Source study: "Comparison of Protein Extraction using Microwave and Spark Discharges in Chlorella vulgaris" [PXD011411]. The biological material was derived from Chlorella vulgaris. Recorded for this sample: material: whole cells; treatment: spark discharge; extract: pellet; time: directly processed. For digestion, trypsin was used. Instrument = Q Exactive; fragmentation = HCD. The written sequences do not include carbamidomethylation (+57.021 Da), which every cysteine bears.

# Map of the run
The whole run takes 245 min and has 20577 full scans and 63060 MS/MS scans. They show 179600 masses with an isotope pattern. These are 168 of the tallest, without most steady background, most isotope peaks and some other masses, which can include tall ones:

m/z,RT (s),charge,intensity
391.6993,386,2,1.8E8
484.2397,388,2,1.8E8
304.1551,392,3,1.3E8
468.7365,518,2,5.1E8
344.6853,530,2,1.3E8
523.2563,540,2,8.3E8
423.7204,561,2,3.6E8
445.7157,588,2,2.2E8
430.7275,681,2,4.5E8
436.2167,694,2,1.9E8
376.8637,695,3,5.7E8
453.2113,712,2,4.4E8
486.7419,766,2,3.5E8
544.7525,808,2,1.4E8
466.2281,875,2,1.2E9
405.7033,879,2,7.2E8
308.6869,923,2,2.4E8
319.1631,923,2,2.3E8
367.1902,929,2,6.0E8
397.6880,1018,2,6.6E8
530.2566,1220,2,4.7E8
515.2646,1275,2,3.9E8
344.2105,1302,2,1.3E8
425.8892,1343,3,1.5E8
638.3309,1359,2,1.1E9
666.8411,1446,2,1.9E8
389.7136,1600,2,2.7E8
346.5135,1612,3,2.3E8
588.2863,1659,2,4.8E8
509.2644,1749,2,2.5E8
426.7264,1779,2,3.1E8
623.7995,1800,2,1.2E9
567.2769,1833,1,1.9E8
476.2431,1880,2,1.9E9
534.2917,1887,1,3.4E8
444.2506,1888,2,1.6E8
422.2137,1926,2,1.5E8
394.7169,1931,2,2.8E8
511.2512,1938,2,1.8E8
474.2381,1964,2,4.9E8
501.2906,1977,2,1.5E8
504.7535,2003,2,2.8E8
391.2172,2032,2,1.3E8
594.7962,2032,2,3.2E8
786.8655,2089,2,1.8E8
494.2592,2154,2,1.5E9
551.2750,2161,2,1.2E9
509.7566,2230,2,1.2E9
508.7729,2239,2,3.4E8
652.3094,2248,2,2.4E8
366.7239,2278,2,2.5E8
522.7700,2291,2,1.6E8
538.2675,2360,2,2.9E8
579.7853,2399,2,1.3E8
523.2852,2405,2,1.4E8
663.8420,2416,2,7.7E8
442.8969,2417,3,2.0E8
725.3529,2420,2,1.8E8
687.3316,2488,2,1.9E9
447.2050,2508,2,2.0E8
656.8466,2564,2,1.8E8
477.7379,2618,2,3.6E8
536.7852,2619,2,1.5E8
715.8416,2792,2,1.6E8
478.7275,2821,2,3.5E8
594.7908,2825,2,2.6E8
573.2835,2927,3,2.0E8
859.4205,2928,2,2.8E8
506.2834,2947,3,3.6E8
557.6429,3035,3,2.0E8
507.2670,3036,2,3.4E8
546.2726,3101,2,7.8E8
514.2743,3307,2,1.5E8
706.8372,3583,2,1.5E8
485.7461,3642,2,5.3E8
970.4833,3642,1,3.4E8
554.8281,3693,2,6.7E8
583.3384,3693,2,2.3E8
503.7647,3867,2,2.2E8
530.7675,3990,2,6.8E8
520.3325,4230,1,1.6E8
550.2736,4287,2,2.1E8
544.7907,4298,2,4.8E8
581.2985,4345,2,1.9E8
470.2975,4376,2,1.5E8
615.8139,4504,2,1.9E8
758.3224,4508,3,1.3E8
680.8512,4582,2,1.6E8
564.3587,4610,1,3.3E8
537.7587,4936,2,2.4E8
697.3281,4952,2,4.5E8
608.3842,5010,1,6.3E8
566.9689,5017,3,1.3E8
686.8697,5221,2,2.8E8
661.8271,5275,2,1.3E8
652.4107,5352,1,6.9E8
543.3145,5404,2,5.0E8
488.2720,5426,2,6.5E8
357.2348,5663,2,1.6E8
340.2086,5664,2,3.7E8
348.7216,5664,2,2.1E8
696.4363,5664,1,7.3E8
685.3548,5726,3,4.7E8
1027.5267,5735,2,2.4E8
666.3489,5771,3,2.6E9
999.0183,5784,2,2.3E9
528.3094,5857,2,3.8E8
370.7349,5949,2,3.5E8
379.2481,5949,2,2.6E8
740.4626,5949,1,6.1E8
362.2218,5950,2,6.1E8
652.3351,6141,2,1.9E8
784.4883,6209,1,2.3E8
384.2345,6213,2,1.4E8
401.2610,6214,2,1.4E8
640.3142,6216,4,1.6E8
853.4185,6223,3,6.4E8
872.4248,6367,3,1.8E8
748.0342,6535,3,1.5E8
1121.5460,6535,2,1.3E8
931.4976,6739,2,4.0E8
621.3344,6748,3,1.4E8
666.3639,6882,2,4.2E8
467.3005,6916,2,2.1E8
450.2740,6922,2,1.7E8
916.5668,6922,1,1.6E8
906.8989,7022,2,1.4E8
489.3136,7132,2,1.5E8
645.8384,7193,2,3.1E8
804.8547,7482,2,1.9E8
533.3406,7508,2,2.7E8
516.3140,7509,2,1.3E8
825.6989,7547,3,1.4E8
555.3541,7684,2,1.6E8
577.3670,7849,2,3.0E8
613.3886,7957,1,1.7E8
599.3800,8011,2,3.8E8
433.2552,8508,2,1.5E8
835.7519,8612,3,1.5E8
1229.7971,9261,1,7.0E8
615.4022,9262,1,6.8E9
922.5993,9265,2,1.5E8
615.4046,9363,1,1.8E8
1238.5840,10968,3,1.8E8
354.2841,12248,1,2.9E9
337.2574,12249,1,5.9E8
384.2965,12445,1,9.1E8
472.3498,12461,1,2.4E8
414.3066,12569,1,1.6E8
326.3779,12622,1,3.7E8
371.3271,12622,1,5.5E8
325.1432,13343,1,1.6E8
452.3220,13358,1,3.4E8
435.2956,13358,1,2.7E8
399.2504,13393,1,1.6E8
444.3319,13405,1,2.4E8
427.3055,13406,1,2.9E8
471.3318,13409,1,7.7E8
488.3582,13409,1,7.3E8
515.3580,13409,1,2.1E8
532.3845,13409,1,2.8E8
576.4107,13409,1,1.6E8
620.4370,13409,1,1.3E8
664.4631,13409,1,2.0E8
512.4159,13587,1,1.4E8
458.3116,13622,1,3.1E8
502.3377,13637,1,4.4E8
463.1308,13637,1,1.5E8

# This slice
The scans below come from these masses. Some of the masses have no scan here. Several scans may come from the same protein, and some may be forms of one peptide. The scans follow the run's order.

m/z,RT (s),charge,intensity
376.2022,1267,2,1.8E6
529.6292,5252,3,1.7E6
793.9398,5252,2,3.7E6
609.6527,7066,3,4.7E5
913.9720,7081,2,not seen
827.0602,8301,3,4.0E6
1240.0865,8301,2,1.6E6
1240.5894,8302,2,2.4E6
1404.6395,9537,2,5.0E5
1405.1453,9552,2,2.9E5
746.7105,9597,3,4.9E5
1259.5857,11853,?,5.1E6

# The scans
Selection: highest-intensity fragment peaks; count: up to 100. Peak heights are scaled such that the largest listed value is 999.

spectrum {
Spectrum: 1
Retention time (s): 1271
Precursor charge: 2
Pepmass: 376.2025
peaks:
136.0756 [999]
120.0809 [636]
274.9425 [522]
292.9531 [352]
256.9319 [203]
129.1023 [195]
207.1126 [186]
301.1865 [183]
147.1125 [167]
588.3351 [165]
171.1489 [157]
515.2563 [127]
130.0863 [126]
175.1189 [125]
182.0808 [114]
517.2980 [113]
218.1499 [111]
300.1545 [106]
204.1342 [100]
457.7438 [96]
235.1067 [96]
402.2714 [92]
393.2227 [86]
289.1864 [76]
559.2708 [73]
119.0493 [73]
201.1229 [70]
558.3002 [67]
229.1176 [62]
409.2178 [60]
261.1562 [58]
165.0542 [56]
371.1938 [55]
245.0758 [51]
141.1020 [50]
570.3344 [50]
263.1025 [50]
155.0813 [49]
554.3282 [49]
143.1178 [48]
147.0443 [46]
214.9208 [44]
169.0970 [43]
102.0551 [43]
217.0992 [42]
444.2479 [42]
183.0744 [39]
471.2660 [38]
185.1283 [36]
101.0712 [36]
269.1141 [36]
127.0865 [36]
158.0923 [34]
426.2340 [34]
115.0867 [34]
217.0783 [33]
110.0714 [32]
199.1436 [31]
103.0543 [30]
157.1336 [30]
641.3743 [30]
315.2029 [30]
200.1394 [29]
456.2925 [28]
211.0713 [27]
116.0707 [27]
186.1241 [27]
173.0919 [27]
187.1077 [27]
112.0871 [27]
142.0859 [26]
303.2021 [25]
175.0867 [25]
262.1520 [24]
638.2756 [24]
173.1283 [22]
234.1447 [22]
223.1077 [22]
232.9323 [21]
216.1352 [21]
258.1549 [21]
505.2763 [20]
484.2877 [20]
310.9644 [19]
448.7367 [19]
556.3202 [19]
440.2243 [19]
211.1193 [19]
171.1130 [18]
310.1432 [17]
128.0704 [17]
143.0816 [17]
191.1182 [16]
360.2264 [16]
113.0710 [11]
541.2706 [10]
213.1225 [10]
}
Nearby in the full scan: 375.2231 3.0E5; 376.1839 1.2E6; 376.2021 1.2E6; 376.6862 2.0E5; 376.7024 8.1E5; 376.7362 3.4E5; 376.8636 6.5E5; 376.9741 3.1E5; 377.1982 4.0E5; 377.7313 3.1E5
Match: YADLAAK
Est. probability: 99%
From: phosphopyruvate hydratase (D9Q98_009541, A0A9D4TFD6)
Interpreted peaks: y1-H2O at 129.1023, y1-NH3 at 130.0863, imm(Y) at 136.0756, y1 at 147.1125, y2-H2O at 200.1394, y2-NH3 at 201.1229, a2 at 207.1126, b2-H2O at 217.0992, y2 at 218.1499, b2 at 235.1067, y3 at 289.1864, internal ADL at 300.1545, internal ADLA at 371.1938, y4 at 402.2714, y5 at 517.2980, y6 at 588.3351

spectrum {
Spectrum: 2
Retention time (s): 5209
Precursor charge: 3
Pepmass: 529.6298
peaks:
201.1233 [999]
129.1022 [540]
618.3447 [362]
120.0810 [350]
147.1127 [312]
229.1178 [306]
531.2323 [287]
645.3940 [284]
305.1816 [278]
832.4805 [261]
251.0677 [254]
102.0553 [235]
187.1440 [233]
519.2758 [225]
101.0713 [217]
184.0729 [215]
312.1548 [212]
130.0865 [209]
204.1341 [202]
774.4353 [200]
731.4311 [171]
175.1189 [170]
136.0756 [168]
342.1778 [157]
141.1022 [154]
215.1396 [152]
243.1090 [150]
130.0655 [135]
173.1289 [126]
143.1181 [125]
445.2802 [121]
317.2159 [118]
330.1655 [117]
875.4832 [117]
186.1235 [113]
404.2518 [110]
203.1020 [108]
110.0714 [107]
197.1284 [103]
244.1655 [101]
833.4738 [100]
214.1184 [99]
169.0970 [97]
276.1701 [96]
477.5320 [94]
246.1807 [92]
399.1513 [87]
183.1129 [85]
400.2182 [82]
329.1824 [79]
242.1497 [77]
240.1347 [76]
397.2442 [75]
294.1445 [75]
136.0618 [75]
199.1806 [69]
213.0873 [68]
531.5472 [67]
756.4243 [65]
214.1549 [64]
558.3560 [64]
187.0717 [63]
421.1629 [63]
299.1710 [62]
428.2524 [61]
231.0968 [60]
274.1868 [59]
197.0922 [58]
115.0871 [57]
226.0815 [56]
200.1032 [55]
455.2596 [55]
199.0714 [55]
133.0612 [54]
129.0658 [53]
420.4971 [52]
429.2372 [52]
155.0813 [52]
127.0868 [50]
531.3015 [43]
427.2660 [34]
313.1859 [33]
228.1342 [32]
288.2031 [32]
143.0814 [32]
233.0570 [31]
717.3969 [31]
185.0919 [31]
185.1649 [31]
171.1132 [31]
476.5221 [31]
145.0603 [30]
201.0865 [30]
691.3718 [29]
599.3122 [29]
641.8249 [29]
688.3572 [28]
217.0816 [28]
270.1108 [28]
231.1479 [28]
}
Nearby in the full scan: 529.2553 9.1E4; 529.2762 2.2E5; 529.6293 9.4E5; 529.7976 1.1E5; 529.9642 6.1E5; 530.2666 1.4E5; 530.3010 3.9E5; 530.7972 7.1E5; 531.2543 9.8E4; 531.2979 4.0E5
Match: VNQIGSLTESIQAVK
Est. probability: 99%
From: phosphopyruvate hydratase (D9Q98_009541, A0A9D4TFD6)
Interpreted peaks: imm(Q) at 101.0713, imm(E) at 102.0553, y1-H2O at 129.1022, y1-NH3 at 130.0865, y1 at 147.1127, a2 at 186.1235, b2-NH3 at 197.0922, b2 at 214.1184, y2 at 246.1807, y3 at 317.2159, b3 at 342.1778, y4-H2O at 427.2660, y4-NH3 at 428.2524, y8-H2O 2+ at 429.2372, y4 at 445.2802, b4 at 455.2596, y5 at 558.3560, b6 at 599.3122, y6 at 645.3940, y7-H2O at 756.4243, y7 at 774.4353, y8 at 875.4832

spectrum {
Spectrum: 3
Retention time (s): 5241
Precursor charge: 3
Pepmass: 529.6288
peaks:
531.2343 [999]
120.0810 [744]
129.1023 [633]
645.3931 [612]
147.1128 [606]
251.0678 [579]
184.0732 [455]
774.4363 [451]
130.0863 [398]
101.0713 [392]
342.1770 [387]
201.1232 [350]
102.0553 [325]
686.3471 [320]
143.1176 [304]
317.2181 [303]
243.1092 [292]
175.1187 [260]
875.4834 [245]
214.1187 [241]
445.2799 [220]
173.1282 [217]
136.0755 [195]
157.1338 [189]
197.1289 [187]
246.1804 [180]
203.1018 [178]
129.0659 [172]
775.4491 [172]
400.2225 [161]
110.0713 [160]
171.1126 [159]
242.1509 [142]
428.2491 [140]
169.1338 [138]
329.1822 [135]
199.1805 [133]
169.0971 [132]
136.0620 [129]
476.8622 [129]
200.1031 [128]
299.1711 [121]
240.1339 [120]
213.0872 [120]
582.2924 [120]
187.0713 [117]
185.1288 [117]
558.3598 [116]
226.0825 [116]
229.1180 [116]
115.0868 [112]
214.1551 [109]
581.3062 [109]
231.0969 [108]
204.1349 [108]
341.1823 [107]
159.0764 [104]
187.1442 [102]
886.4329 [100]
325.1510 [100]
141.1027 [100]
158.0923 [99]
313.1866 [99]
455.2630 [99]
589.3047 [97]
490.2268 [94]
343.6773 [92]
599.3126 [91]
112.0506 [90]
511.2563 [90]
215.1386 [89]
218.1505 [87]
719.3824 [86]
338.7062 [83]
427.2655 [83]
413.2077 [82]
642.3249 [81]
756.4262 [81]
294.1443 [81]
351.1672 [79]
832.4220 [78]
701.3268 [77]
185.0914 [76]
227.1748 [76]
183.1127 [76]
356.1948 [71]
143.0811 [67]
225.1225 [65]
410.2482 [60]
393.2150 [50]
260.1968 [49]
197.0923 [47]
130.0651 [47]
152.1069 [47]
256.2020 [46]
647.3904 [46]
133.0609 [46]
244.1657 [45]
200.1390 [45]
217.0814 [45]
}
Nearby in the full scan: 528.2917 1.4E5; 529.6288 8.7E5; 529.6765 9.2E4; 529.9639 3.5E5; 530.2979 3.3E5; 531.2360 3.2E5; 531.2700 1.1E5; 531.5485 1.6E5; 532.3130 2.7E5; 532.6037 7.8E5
Same precursor as scan 2. The peaks in common include scan 2's y1, y2, y3, y4, y5, y6, y7 and y8.
Match: VNQIGSLTESIQAVK
Est. probability: 99%
From: phosphopyruvate hydratase (D9Q98_009541, A0A9D4TFD6)
Interpreted peaks: imm(Q) at 101.0713, imm(E) at 102.0553, y1-H2O at 129.1023, y1-NH3 at 130.0863, y1 at 147.1128, b2-NH3 at 197.0923, b2 at 214.1187, y2 at 246.1804, internal QIG at 299.1711, internal IQA at 313.1866, y3 at 317.2181, b3-NH3 at 325.1510, internal SIQ at 329.1822, b3 at 342.1770, internal NQI at 356.1948, y4-H2O at 427.2655, y4-NH3 at 428.2491, y4 at 445.2799, b4 at 455.2630, y5 at 558.3598, b6-H2O at 581.3062, b6-NH3 at 582.2924, b6 at 599.3126, y6 at 645.3931, y7-H2O at 756.4262, y7 at 774.4363, y8 at 875.4834

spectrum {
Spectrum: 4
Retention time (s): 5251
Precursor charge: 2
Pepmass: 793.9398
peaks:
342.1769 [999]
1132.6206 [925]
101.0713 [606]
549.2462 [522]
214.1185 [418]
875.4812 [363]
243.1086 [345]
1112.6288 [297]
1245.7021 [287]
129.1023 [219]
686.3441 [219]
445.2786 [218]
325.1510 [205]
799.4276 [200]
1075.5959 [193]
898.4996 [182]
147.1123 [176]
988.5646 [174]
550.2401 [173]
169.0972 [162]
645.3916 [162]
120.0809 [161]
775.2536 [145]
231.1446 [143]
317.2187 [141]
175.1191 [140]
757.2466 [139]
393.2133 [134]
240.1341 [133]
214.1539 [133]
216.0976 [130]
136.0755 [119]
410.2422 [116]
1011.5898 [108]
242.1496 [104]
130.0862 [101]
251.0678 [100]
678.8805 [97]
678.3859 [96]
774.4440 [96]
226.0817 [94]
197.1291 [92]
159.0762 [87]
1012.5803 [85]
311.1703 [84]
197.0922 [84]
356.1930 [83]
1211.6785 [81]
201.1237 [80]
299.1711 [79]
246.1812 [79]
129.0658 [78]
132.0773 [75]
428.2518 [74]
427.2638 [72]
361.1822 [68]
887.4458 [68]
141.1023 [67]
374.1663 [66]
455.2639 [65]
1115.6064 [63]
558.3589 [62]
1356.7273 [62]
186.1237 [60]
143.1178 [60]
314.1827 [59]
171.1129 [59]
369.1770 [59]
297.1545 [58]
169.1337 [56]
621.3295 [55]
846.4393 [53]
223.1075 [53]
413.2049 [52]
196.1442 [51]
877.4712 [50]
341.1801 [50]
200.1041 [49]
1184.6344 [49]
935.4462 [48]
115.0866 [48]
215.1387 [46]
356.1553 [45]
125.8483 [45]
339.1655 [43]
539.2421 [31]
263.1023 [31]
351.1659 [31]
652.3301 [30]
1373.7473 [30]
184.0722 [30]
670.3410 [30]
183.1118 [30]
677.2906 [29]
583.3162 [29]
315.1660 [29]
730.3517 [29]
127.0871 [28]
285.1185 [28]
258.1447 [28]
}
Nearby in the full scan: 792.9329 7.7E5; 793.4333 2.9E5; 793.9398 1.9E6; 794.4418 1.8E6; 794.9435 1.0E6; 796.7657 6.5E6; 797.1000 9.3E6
The same neutral mass as scan 3, in a different charge state and at about the same time. Recurring here: scan 3's b4, y1, y2, y3, y4, y5, y6 and y8.
Match: VNQIGSLTESIQAVK
Est. probability: 99%
From: phosphopyruvate hydratase (D9Q98_009541, A0A9D4TFD6)
Interpreted peaks: imm(Q) at 101.0713, y1-H2O at 129.1023, y1-NH3 at 130.0862, internal IG-CO at 143.1178, y1 at 147.1123, internal IG at 171.1129, internal SL-H2O at 183.1118, a2 at 186.1237, b2-NH3 at 197.0922, internal LT-H2O at 197.1291, internal QA at 200.1041, internal SL at 201.1237, b2 at 214.1185, internal QI-CO at 214.1539, internal LT at 215.1387, internal IGS-H2O at 240.1341, internal QI at 242.1496, internal NQ at 243.1086, y2 at 246.1812, internal IGS at 258.1447, internal QIG at 299.1711, a3 at 314.1827, y3 at 317.2187, b3-NH3 at 325.1510, b3 at 342.1769, internal NQI at 356.1930, y4-H2O at 427.2638, y4-NH3 at 428.2518, y4 at 445.2786, b4 at 455.2639, y5 at 558.3589, y6 at 645.3916, y13-H2O 2+ at 678.3859, y8 at 875.4812, y9 at 988.5646, y10 at 1075.5959, y11 at 1132.6206, y12 at 1245.7021, y13-NH3 at 1356.7273

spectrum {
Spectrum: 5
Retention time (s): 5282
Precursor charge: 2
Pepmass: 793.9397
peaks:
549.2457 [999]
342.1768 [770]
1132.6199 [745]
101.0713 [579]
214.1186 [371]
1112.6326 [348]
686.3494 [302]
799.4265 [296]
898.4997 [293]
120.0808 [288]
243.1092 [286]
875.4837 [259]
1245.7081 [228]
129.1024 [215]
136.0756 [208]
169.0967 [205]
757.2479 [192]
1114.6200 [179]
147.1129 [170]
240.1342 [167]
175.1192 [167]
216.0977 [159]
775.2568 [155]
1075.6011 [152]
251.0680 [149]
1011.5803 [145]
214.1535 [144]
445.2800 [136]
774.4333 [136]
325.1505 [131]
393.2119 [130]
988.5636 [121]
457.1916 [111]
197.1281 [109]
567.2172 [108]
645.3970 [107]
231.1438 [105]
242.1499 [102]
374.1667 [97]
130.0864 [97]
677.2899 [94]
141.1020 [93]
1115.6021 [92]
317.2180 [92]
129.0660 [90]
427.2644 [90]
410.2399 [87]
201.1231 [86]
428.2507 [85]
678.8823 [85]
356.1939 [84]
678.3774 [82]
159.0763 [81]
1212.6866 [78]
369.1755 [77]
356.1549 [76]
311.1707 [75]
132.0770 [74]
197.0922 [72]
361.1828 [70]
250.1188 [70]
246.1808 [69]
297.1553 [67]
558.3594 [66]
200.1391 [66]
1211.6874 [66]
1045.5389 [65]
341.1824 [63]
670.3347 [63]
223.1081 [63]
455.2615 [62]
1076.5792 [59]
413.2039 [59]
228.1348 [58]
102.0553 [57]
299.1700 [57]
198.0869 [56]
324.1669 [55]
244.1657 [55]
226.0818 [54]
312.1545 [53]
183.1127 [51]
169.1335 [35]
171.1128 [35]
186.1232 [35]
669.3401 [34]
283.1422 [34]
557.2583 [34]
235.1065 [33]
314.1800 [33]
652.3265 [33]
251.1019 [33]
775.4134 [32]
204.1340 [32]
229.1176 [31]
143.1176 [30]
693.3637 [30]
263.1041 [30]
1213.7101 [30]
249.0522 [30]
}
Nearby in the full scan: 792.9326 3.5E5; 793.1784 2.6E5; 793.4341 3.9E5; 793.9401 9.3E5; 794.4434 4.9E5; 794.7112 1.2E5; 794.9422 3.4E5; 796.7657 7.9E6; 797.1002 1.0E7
The same precursor as scan 4. Recurring here: scan 4's y4, y5, y6, y8, y9, y10, y11 and y12.
Match: VNQIGSLTESIQAVK
Est. probability: 99%
From: phosphopyruvate hydratase (D9Q98_009541, A0A9D4TFD6)
Interpreted peaks: imm(Q) at 101.0713, imm(E) at 102.0553, y1-H2O at 129.1024, y1-NH3 at 130.0864, y1 at 147.1129, a2 at 186.1232, b2-NH3 at 197.0922, b2 at 214.1186, y2 at 246.1808, internal QIG at 299.1700, a3 at 314.1800, y3 at 317.2180, b3-H2O at 324.1669, b3-NH3 at 325.1505, b3 at 342.1768, internal NQI at 356.1939, y4-H2O at 427.2644, y4-NH3 at 428.2507, y4 at 445.2800, b4 at 455.2615, y5 at 558.3594, y6 at 645.3970, y13-H2O 2+ at 678.3774, y13-H2O 2+ M+1 at 678.8823, y7 at 774.4333, y8 at 875.4837, y9 at 988.5636, y10 at 1075.6011, y11-H2O at 1114.6200, y11-NH3 at 1115.6021, y11 at 1132.6199, y12 at 1245.7081

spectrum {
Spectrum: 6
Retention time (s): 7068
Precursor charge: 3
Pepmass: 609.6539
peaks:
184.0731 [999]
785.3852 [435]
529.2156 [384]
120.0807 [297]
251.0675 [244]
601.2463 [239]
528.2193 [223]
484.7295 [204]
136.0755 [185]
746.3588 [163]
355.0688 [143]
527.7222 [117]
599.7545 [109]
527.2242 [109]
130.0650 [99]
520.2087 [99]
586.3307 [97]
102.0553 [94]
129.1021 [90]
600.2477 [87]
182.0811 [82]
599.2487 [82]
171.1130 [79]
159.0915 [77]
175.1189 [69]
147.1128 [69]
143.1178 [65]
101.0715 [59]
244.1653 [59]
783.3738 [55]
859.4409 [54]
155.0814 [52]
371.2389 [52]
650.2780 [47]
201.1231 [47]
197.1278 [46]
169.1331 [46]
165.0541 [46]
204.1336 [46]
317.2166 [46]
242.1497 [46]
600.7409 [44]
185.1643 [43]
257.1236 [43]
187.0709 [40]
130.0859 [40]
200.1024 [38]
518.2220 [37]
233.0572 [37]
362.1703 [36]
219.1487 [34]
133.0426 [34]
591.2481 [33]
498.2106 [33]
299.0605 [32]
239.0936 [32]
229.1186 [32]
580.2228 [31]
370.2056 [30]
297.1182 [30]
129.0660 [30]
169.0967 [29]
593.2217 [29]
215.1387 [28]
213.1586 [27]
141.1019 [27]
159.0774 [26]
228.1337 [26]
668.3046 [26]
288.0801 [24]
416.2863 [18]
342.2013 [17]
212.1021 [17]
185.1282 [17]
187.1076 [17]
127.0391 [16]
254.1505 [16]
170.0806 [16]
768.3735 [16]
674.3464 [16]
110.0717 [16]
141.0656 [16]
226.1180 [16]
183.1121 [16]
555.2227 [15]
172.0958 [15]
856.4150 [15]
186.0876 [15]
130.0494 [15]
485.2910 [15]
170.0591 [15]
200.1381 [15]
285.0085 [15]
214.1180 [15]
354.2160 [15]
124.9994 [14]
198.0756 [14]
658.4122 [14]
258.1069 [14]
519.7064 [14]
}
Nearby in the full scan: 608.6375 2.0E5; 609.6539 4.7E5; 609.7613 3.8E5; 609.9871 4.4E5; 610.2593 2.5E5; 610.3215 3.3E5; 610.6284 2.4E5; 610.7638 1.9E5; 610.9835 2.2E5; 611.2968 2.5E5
Match: GLAQVVGDDLLCTNPVR
Est. probability: 90%
From: phosphopyruvate hydratase (D9Q98_009541, A0A9D4TFD6)
Interpreted peaks: imm(Q) at 101.0715, imm(C(cam)) at 133.0426, a2 at 143.1178, b2 at 171.1130, y1 at 175.1189, b3 at 242.1497, y3-NH3 at 354.2160, b4 at 370.2056, y3 at 371.2389, y4 at 485.2910, y5 at 586.3307, y6 at 746.3588, y7 at 859.4409

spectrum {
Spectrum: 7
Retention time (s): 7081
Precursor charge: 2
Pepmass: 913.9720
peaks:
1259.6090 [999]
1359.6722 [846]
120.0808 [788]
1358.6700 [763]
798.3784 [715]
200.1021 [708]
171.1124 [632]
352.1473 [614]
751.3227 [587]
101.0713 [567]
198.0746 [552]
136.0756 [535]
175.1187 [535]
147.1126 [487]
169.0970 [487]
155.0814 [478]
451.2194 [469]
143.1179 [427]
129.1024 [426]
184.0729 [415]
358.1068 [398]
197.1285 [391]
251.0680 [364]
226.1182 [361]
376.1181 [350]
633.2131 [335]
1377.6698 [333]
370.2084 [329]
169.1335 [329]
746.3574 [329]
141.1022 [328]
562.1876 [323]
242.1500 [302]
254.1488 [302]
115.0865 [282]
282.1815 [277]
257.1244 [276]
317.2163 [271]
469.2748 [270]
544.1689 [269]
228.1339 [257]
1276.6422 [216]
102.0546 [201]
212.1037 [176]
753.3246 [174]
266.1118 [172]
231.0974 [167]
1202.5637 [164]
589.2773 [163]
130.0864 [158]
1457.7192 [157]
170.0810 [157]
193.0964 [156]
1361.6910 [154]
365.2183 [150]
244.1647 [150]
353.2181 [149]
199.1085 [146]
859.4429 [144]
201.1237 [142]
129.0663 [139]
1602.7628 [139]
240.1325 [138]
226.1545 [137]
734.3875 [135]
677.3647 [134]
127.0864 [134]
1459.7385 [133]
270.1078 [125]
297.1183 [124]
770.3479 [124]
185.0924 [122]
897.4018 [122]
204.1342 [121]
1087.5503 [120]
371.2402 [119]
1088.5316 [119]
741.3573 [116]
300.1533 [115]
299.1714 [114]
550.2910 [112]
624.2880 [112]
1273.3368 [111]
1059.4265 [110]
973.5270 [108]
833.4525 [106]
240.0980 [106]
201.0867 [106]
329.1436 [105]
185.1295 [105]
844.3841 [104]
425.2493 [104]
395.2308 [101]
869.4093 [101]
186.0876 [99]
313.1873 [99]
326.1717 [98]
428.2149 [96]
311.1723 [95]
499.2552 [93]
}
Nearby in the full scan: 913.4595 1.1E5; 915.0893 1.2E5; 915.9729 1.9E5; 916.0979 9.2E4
The same neutral mass as scan 6, in a different charge state and at about the same time. Recurring here: that scan's b2, b3, b4, y1, y3, y6 and y7.
Match: GLAQVVGDDLLCTNPVR
Est. probability: 99%
From: phosphopyruvate hydratase (D9Q98_009541, A0A9D4TFD6)
Interpreted peaks: imm(Q) at 101.0713, a2 at 143.1179, b2 at 171.1124, y1 at 175.1187, b3 at 242.1500, internal AQV at 299.1714, internal NPV at 311.1723, internal LAQ at 313.1873, b4 at 370.2084, y3 at 371.2402, b5 at 469.2748, y6 at 746.3574, y7 at 859.4429, y9 at 1087.5503, y10 at 1202.5637, y11 at 1259.6090, y12 at 1358.6700, y12 M+1 at 1359.6722, y13 at 1457.7192

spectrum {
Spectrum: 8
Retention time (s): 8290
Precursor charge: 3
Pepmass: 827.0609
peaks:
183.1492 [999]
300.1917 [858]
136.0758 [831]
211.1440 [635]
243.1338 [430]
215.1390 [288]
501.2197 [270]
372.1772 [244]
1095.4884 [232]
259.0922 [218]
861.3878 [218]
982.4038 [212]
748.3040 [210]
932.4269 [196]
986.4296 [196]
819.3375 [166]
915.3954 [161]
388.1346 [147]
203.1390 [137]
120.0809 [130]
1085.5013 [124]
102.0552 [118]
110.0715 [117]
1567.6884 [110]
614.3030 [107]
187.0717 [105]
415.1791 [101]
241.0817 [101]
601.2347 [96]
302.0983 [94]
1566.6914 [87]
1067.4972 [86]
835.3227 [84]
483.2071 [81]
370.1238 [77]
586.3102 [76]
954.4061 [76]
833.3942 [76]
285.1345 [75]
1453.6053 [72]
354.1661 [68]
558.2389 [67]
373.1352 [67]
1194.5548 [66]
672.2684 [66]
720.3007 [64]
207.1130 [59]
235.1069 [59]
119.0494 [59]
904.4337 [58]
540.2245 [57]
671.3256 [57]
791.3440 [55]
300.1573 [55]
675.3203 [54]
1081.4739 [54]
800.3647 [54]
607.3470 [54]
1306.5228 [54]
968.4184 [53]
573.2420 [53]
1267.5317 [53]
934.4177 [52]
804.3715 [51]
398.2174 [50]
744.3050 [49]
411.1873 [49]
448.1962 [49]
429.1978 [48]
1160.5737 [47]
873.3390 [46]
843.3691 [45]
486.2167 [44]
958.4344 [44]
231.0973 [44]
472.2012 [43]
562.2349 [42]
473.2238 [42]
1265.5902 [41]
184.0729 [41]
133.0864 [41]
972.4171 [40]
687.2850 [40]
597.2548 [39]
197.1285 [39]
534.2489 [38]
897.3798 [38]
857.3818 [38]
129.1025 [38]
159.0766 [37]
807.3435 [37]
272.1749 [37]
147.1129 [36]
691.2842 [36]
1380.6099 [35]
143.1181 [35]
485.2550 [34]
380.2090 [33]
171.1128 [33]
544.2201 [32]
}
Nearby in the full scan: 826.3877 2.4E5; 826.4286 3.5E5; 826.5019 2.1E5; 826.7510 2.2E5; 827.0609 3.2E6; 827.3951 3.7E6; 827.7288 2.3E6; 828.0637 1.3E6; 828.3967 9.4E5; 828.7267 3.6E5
Match: IEEELGEDAVYAGENYHFIPIA
Est. probability: 99%
From: phosphopyruvate hydratase (D9Q98_009541, A0A9D4TFD6)
Interpreted peaks: imm(E) at 102.0552, imm(H) at 110.0715, imm(F) at 120.0809, imm(Y) at 136.0758, y2 at 203.1390, a2 at 215.1390, b2 at 243.1338, internal ELG at 300.1573, y3 at 300.1917, internal GED at 302.0983, b3-H2O at 354.1661, internal EEE-H2O at 370.1238, b3 at 372.1772, internal GEDA at 373.1352, internal EEE at 388.1346, internal HFI at 398.2174, internal LGED at 415.1791, internal EELG at 429.1978, internal YHF at 448.1962, a4 at 473.2238, b4-H2O at 483.2071, b4 at 501.2197, a5 at 586.3102, b5 at 614.3030, b6 at 671.3256, b7 at 800.3647, b8-H2O at 897.3798, b8 at 915.3954, a9 at 958.4344, b9-H2O at 968.4184, b9 at 986.4296, b10-H2O at 1067.4972, b10 at 1085.5013, y10 at 1160.5737

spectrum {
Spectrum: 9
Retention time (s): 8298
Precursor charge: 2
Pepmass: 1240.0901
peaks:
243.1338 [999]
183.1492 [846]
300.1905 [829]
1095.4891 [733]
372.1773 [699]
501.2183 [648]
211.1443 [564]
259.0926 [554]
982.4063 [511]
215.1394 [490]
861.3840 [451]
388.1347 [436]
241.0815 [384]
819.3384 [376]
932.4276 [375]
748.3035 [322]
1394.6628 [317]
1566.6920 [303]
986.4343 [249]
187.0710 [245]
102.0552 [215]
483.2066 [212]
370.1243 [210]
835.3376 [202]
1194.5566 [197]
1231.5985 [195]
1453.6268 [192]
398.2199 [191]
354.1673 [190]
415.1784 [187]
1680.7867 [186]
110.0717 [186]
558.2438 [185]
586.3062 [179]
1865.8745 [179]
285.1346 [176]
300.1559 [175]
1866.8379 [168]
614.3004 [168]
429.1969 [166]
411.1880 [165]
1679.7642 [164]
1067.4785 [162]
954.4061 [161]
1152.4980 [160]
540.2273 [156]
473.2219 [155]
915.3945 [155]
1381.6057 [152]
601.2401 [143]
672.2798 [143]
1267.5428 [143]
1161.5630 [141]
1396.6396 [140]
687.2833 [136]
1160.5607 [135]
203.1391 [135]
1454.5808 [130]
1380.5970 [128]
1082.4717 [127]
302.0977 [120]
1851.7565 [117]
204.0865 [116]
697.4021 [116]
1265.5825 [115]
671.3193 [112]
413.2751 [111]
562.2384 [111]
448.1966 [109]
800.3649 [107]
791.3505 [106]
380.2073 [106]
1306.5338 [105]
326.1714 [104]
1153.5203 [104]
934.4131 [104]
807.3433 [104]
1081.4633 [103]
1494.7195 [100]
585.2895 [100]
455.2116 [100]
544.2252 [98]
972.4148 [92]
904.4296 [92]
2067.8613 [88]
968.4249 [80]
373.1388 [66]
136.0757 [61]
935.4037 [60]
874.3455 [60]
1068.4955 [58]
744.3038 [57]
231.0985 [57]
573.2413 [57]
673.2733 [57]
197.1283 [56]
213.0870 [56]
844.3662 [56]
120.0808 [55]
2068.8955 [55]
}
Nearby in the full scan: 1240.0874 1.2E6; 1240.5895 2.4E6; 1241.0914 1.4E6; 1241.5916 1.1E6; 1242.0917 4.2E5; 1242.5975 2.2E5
The same neutral mass as scan 8, in a different charge state and at about the same time. The peaks in common include scan 8's b5, b6, b7, b8, b9, y2, y3 and y10.
Match: IEEELGEDAVYAGENYHFIPIA
Est. probability: 99%
From: phosphopyruvate hydratase (D9Q98_009541, A0A9D4TFD6)
Interpreted peaks: imm(E) at 102.0552, imm(H) at 110.0717, imm(F) at 120.0808, imm(Y) at 136.0757, y2 at 203.1391, a2 at 215.1394, b2 at 243.1338, internal ELG at 300.1559, y3 at 300.1905, internal GED at 302.0977, b3-H2O at 354.1673, internal EEE-H2O at 370.1243, b3 at 372.1773, internal EEE at 388.1347, internal HFI at 398.2199, y4 at 413.2751, internal LGED at 415.1784, internal EELG at 429.1969, internal YHF at 448.1966, a4 at 473.2219, b4-H2O at 483.2066, b4 at 501.2183, internal NYHF at 562.2384, a5 at 586.3062, b5 at 614.3004, b6 at 671.3193, y6 at 697.4021, b7 at 800.3649, b8 at 915.3945, b9-H2O at 968.4249, b9 at 986.4343, b10-H2O at 1067.4785, y10 at 1160.5607, y10 M+1 at 1161.5630, y11 at 1231.5985, y12 at 1394.6628, y17 at 1865.8745

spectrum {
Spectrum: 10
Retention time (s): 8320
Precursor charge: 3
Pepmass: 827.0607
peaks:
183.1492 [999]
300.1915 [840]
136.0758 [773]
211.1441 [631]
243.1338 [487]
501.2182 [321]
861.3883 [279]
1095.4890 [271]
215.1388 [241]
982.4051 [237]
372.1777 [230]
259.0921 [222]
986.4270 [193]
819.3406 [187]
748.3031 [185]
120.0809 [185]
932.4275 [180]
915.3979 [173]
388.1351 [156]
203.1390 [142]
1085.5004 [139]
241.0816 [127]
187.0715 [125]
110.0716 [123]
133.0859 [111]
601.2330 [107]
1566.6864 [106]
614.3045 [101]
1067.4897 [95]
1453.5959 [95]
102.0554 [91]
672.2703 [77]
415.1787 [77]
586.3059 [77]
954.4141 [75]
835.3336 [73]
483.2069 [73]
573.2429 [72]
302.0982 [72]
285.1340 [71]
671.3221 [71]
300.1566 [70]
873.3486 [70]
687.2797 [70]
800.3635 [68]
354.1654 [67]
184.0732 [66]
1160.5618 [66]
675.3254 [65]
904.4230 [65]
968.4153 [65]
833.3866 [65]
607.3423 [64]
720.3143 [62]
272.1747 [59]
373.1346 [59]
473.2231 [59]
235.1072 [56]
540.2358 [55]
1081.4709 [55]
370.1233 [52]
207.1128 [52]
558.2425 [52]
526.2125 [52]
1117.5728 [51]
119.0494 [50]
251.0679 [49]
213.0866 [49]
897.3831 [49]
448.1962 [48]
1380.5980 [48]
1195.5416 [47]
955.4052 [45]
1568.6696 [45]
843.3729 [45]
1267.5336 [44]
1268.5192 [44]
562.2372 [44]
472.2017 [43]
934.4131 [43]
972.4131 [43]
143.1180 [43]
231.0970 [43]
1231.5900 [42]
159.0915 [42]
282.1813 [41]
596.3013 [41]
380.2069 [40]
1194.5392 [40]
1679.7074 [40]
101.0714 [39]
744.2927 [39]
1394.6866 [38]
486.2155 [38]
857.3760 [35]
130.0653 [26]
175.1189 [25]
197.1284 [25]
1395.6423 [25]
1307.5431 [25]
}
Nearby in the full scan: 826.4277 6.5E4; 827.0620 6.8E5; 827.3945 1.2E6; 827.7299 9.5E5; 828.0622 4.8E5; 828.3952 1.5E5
Same precursor as scan 8. The peaks in common include that scan's b6, b7, b8, b9, b10, y2, y3 and y10.
Match: IEEELGEDAVYAGENYHFIPIA
Est. probability: 99%
From: phosphopyruvate hydratase (D9Q98_009541, A0A9D4TFD6)
Interpreted peaks: imm(E) at 102.0554, imm(H) at 110.0716, imm(F) at 120.0809, imm(Y) at 136.0758, internal IP-CO at 183.1492, internal GE at 187.0715, y2 at 203.1390, internal YA-CO at 207.1128, internal IP at 211.1441, a2 at 215.1388, internal EE-CO at 231.0970, internal YA at 235.1072, internal EE-H2O at 241.0816, b2 at 243.1338, internal EE at 259.0921, y3-H2O at 282.1813, internal HF at 285.1340, internal ELG at 300.1566, y3 at 300.1915, internal GED at 302.0982, b3-H2O at 354.1654, internal EEE-H2O at 370.1233, b3 at 372.1777, internal GEDA at 373.1346, internal EEE at 388.1351, internal LGED at 415.1787, internal YHF at 448.1962, a4 at 473.2231, b4-H2O at 483.2069, b4 at 501.2182, internal NYHF at 562.2372, a5 at 586.3059, b5-H2O at 596.3013, b5 at 614.3045, b6 at 671.3221, b7 at 800.3635, b8-H2O at 897.3831, b8 at 915.3979, b9-H2O at 968.4153, b9 at 986.4270, b10-H2O at 1067.4897, b19-H2O 2+ at 1081.4709, b10 at 1085.5004, y10 at 1160.5618, b21 2+ at 1195.5416, y11 at 1231.5900, y12 at 1394.6866

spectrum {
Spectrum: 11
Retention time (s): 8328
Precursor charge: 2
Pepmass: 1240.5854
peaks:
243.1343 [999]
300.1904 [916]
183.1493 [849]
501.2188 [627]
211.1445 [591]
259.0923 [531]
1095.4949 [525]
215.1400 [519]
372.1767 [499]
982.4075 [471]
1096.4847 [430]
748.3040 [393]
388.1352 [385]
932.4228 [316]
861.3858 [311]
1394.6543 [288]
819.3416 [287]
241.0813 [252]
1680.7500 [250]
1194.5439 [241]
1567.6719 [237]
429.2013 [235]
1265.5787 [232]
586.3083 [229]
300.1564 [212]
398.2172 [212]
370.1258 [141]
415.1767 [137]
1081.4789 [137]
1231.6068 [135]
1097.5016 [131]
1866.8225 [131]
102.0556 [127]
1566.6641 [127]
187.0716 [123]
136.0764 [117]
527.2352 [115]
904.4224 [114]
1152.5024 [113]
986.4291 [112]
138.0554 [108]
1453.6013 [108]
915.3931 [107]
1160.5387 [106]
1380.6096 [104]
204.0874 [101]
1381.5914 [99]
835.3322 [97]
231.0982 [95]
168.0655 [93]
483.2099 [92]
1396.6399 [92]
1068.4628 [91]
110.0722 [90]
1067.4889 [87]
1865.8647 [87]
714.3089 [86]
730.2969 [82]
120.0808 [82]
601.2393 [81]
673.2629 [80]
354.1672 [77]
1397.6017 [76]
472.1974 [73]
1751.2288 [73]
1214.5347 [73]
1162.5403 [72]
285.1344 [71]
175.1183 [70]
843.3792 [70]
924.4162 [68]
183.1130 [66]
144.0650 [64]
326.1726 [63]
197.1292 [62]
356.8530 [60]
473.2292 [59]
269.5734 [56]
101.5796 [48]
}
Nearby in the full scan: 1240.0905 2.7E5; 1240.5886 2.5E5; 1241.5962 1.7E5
Match: IEEELGEDAVYAGENYHFIPIA as its M+1 isotope
Est. probability: 90%
From: phosphopyruvate hydratase (D9Q98_009541, A0A9D4TFD6)
Interpreted peaks: imm(E) at 102.0556, imm(H) at 110.0722, imm(F) at 120.0808, imm(Y) at 136.0764, a2 at 215.1400, b2 at 243.1343, internal ELG at 300.1564, y3 at 300.1904, b3-H2O at 354.1672, internal EEE-H2O at 370.1258, b3 at 372.1767, internal EEE at 388.1352, internal HFI at 398.2172, b4-H2O at 483.2099, b4 at 501.2188, b8 at 915.3931, b9 at 986.4291, b10-H2O at 1067.4889, b19-H2O 2+ at 1081.4789, y11 at 1231.6068, y17 at 1865.8647

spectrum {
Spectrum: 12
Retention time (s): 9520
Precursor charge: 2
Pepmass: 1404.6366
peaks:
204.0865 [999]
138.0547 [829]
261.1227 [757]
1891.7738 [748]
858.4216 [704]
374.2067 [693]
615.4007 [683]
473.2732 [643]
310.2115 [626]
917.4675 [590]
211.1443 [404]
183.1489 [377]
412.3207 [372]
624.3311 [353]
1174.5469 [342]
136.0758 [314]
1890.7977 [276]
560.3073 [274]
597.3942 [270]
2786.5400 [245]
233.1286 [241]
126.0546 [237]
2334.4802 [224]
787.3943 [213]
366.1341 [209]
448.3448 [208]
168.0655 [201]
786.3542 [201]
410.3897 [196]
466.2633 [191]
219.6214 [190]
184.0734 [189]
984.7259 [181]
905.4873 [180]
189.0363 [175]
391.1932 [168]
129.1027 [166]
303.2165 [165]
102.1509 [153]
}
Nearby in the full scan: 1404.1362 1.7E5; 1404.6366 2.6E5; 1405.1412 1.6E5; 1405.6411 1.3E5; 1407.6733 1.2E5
Match: YPIVSIEDPFNEDDWEAYSAFTAK as its M+1 isotope
Est. probability: 55%
Lower-ranked matches: YPIVSIEDPFN(deam)EDDWEAYSAFTAK 35%
Deamidation and a 13C precursor both add about 1 Da.
From: phosphopyruvate hydratase (D9Q98_009541, A0A9D4TFD6)
Interpreted peaks, assuming the first: y1-H2O at 129.1027, imm(Y) at 136.0758, a2 at 233.1286, b2 at 261.1227, internal PIV at 310.2115, b3 at 374.2067, internal AFTA at 391.1932, y4 at 466.2633, b4 at 473.2732, b5 at 560.3073, y6 at 624.3311, y7 at 787.3943, y8 at 858.4216, b8 at 917.4675, y16 at 1890.7977

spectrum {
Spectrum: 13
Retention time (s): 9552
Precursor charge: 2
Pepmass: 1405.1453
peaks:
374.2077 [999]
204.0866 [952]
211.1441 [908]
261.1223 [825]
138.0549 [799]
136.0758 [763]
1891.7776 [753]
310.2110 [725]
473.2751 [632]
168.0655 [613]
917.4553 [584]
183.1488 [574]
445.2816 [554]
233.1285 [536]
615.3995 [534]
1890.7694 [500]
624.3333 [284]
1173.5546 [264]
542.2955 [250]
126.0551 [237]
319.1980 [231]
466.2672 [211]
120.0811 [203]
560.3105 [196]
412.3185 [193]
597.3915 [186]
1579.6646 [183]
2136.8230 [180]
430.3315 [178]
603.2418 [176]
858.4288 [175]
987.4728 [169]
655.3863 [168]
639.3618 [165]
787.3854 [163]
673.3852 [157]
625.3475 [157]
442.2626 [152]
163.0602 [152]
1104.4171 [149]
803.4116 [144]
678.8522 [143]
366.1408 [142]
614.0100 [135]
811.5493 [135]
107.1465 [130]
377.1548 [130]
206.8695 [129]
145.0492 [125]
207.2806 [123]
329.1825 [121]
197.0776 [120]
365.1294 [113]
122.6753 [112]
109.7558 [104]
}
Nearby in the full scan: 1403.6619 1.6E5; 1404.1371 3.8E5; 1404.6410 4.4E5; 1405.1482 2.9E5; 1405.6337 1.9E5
Match: YPIVSIEDPFNEDDWEAYSAFTAK as its M+2 isotope
Est. probability: 80%
Lower-ranked matches: YPIVSIEDPFN(deam)EDDWEAYSAFTAK as its M+1 isotope 20%
Deamidation and a 13C precursor both add about 1 Da.
From: phosphopyruvate hydratase (D9Q98_009541, A0A9D4TFD6)
Interpreted peaks, assuming the first: imm(F) at 120.0811, imm(Y) at 136.0758, a2 at 233.1285, b2 at 261.1223, internal PIV at 310.2110, y3 at 319.1980, b3 at 374.2077, a4 at 445.2816, y4 at 466.2672, b4 at 473.2751, b5-H2O at 542.2955, b5 at 560.3105, internal PFNED at 603.2418, y6 at 624.3333, b6-H2O at 655.3863, b6 at 673.3852, y7 at 787.3854, y8 at 858.4288, b8 at 917.4553, y9 at 987.4728, y10 at 1173.5546

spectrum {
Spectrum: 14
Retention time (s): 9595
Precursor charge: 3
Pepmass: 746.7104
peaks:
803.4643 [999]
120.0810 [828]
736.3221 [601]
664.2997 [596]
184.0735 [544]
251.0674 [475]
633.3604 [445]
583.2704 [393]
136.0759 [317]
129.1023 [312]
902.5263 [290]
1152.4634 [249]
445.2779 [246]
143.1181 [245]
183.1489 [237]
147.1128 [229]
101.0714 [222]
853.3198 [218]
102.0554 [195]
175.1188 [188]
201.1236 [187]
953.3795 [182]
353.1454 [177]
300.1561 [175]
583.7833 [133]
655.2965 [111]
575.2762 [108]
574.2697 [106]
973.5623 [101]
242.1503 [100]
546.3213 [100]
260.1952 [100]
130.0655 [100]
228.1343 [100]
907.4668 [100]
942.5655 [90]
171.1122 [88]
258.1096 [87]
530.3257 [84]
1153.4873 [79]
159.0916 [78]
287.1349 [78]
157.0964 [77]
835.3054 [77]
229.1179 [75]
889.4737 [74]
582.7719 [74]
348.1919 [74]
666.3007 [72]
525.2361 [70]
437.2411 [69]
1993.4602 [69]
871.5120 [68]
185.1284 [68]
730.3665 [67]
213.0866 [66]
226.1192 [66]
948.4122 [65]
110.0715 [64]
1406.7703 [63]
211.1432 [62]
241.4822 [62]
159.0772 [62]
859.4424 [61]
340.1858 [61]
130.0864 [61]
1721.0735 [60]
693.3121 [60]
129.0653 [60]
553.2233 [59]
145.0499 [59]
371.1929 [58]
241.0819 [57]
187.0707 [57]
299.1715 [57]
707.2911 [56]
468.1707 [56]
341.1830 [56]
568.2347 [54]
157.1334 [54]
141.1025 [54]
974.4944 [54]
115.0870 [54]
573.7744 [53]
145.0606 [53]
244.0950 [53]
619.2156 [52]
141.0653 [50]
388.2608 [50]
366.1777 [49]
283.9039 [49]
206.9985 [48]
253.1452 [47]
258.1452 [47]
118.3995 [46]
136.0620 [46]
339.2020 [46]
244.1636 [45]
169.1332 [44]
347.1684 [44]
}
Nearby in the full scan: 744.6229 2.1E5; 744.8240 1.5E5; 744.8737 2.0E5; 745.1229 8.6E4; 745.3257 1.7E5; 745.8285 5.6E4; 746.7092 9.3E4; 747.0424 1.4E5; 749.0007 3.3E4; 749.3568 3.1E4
Match: SGETEDSFIADLAVGLSTGQIK
Est. probability: 99%
From: phosphopyruvate hydratase (D9Q98_009541, A0A9D4TFD6)
Interpreted peaks: imm(Q) at 101.0714, imm(E) at 102.0554, imm(F) at 120.0810, y1-H2O at 129.1023, y1-NH3 at 130.0864, b2 at 145.0606, y1 at 147.1128, internal AVG at 228.1343, internal GLS at 258.1452, y2 at 260.1952, internal TGQ at 287.1349, internal GQI at 299.1715, internal IAD at 300.1561, internal SFI at 348.1919, internal ADLA at 371.1929, y3 at 388.2608, y4 at 445.2779, y5 at 546.3213, b6 at 619.2156, y6 at 633.3604, y8 at 803.4643, b8-H2O at 835.3054, b8 at 853.3198, y17-NH3 2+ at 859.4424, y9 at 902.5263, b9-H2O at 948.4122, y10 at 973.5623, y19-NH3 2+ at 974.4944, b11 at 1152.4634

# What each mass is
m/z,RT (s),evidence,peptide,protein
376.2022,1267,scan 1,YADLAAK,phosphopyruvate hydratase (A0A9D4TFD6)
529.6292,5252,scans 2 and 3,VNQIGSLTESIQAVK,phosphopyruvate hydratase (A0A9D4TFD6)
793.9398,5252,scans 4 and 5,VNQIGSLTESIQAVK,phosphopyruvate hydratase (A0A9D4TFD6)
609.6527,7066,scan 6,GLAQVVGDDLLCTNPVR,phosphopyruvate hydratase (A0A9D4TFD6)
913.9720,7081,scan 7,GLAQVVGDDLLCTNPVR,phosphopyruvate hydratase (A0A9D4TFD6)
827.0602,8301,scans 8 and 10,IEEELGEDAVYAGENYHFIPIA,phosphopyruvate hydratase (A0A9D4TFD6)
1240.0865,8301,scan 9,IEEELGEDAVYAGENYHFIPIA,phosphopyruvate hydratase (A0A9D4TFD6)
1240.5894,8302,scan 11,IEEELGEDAVYAGENYHFIPIA as its M+1 isotope,phosphopyruvate hydratase (A0A9D4TFD6)
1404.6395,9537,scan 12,YPIVSIEDPFNEDDWEAYSAFTAK as its M+1 isotope (uncertain),phosphopyruvate hydratase (A0A9D4TFD6)
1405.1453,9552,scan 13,YPIVSIEDPFNEDDWEAYSAFTAK as its M+2 isotope (uncertain),phosphopyruvate hydratase (A0A9D4TFD6)
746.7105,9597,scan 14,SGETEDSFIADLAVGLSTGQIK,phosphopyruvate hydratase (A0A9D4TFD6)
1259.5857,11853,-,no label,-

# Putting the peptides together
- Scans 1, 2, 3, 4, 5, 6, 7, 8, 9, 10, 11, 12, 13 and 14: 6 peptides of phosphopyruvate hydratase (D9Q98_009541, A0A9D4TFD6). These scans cover residues 382-429, 446-460, 475-496 and 515-536 of its 536 residues.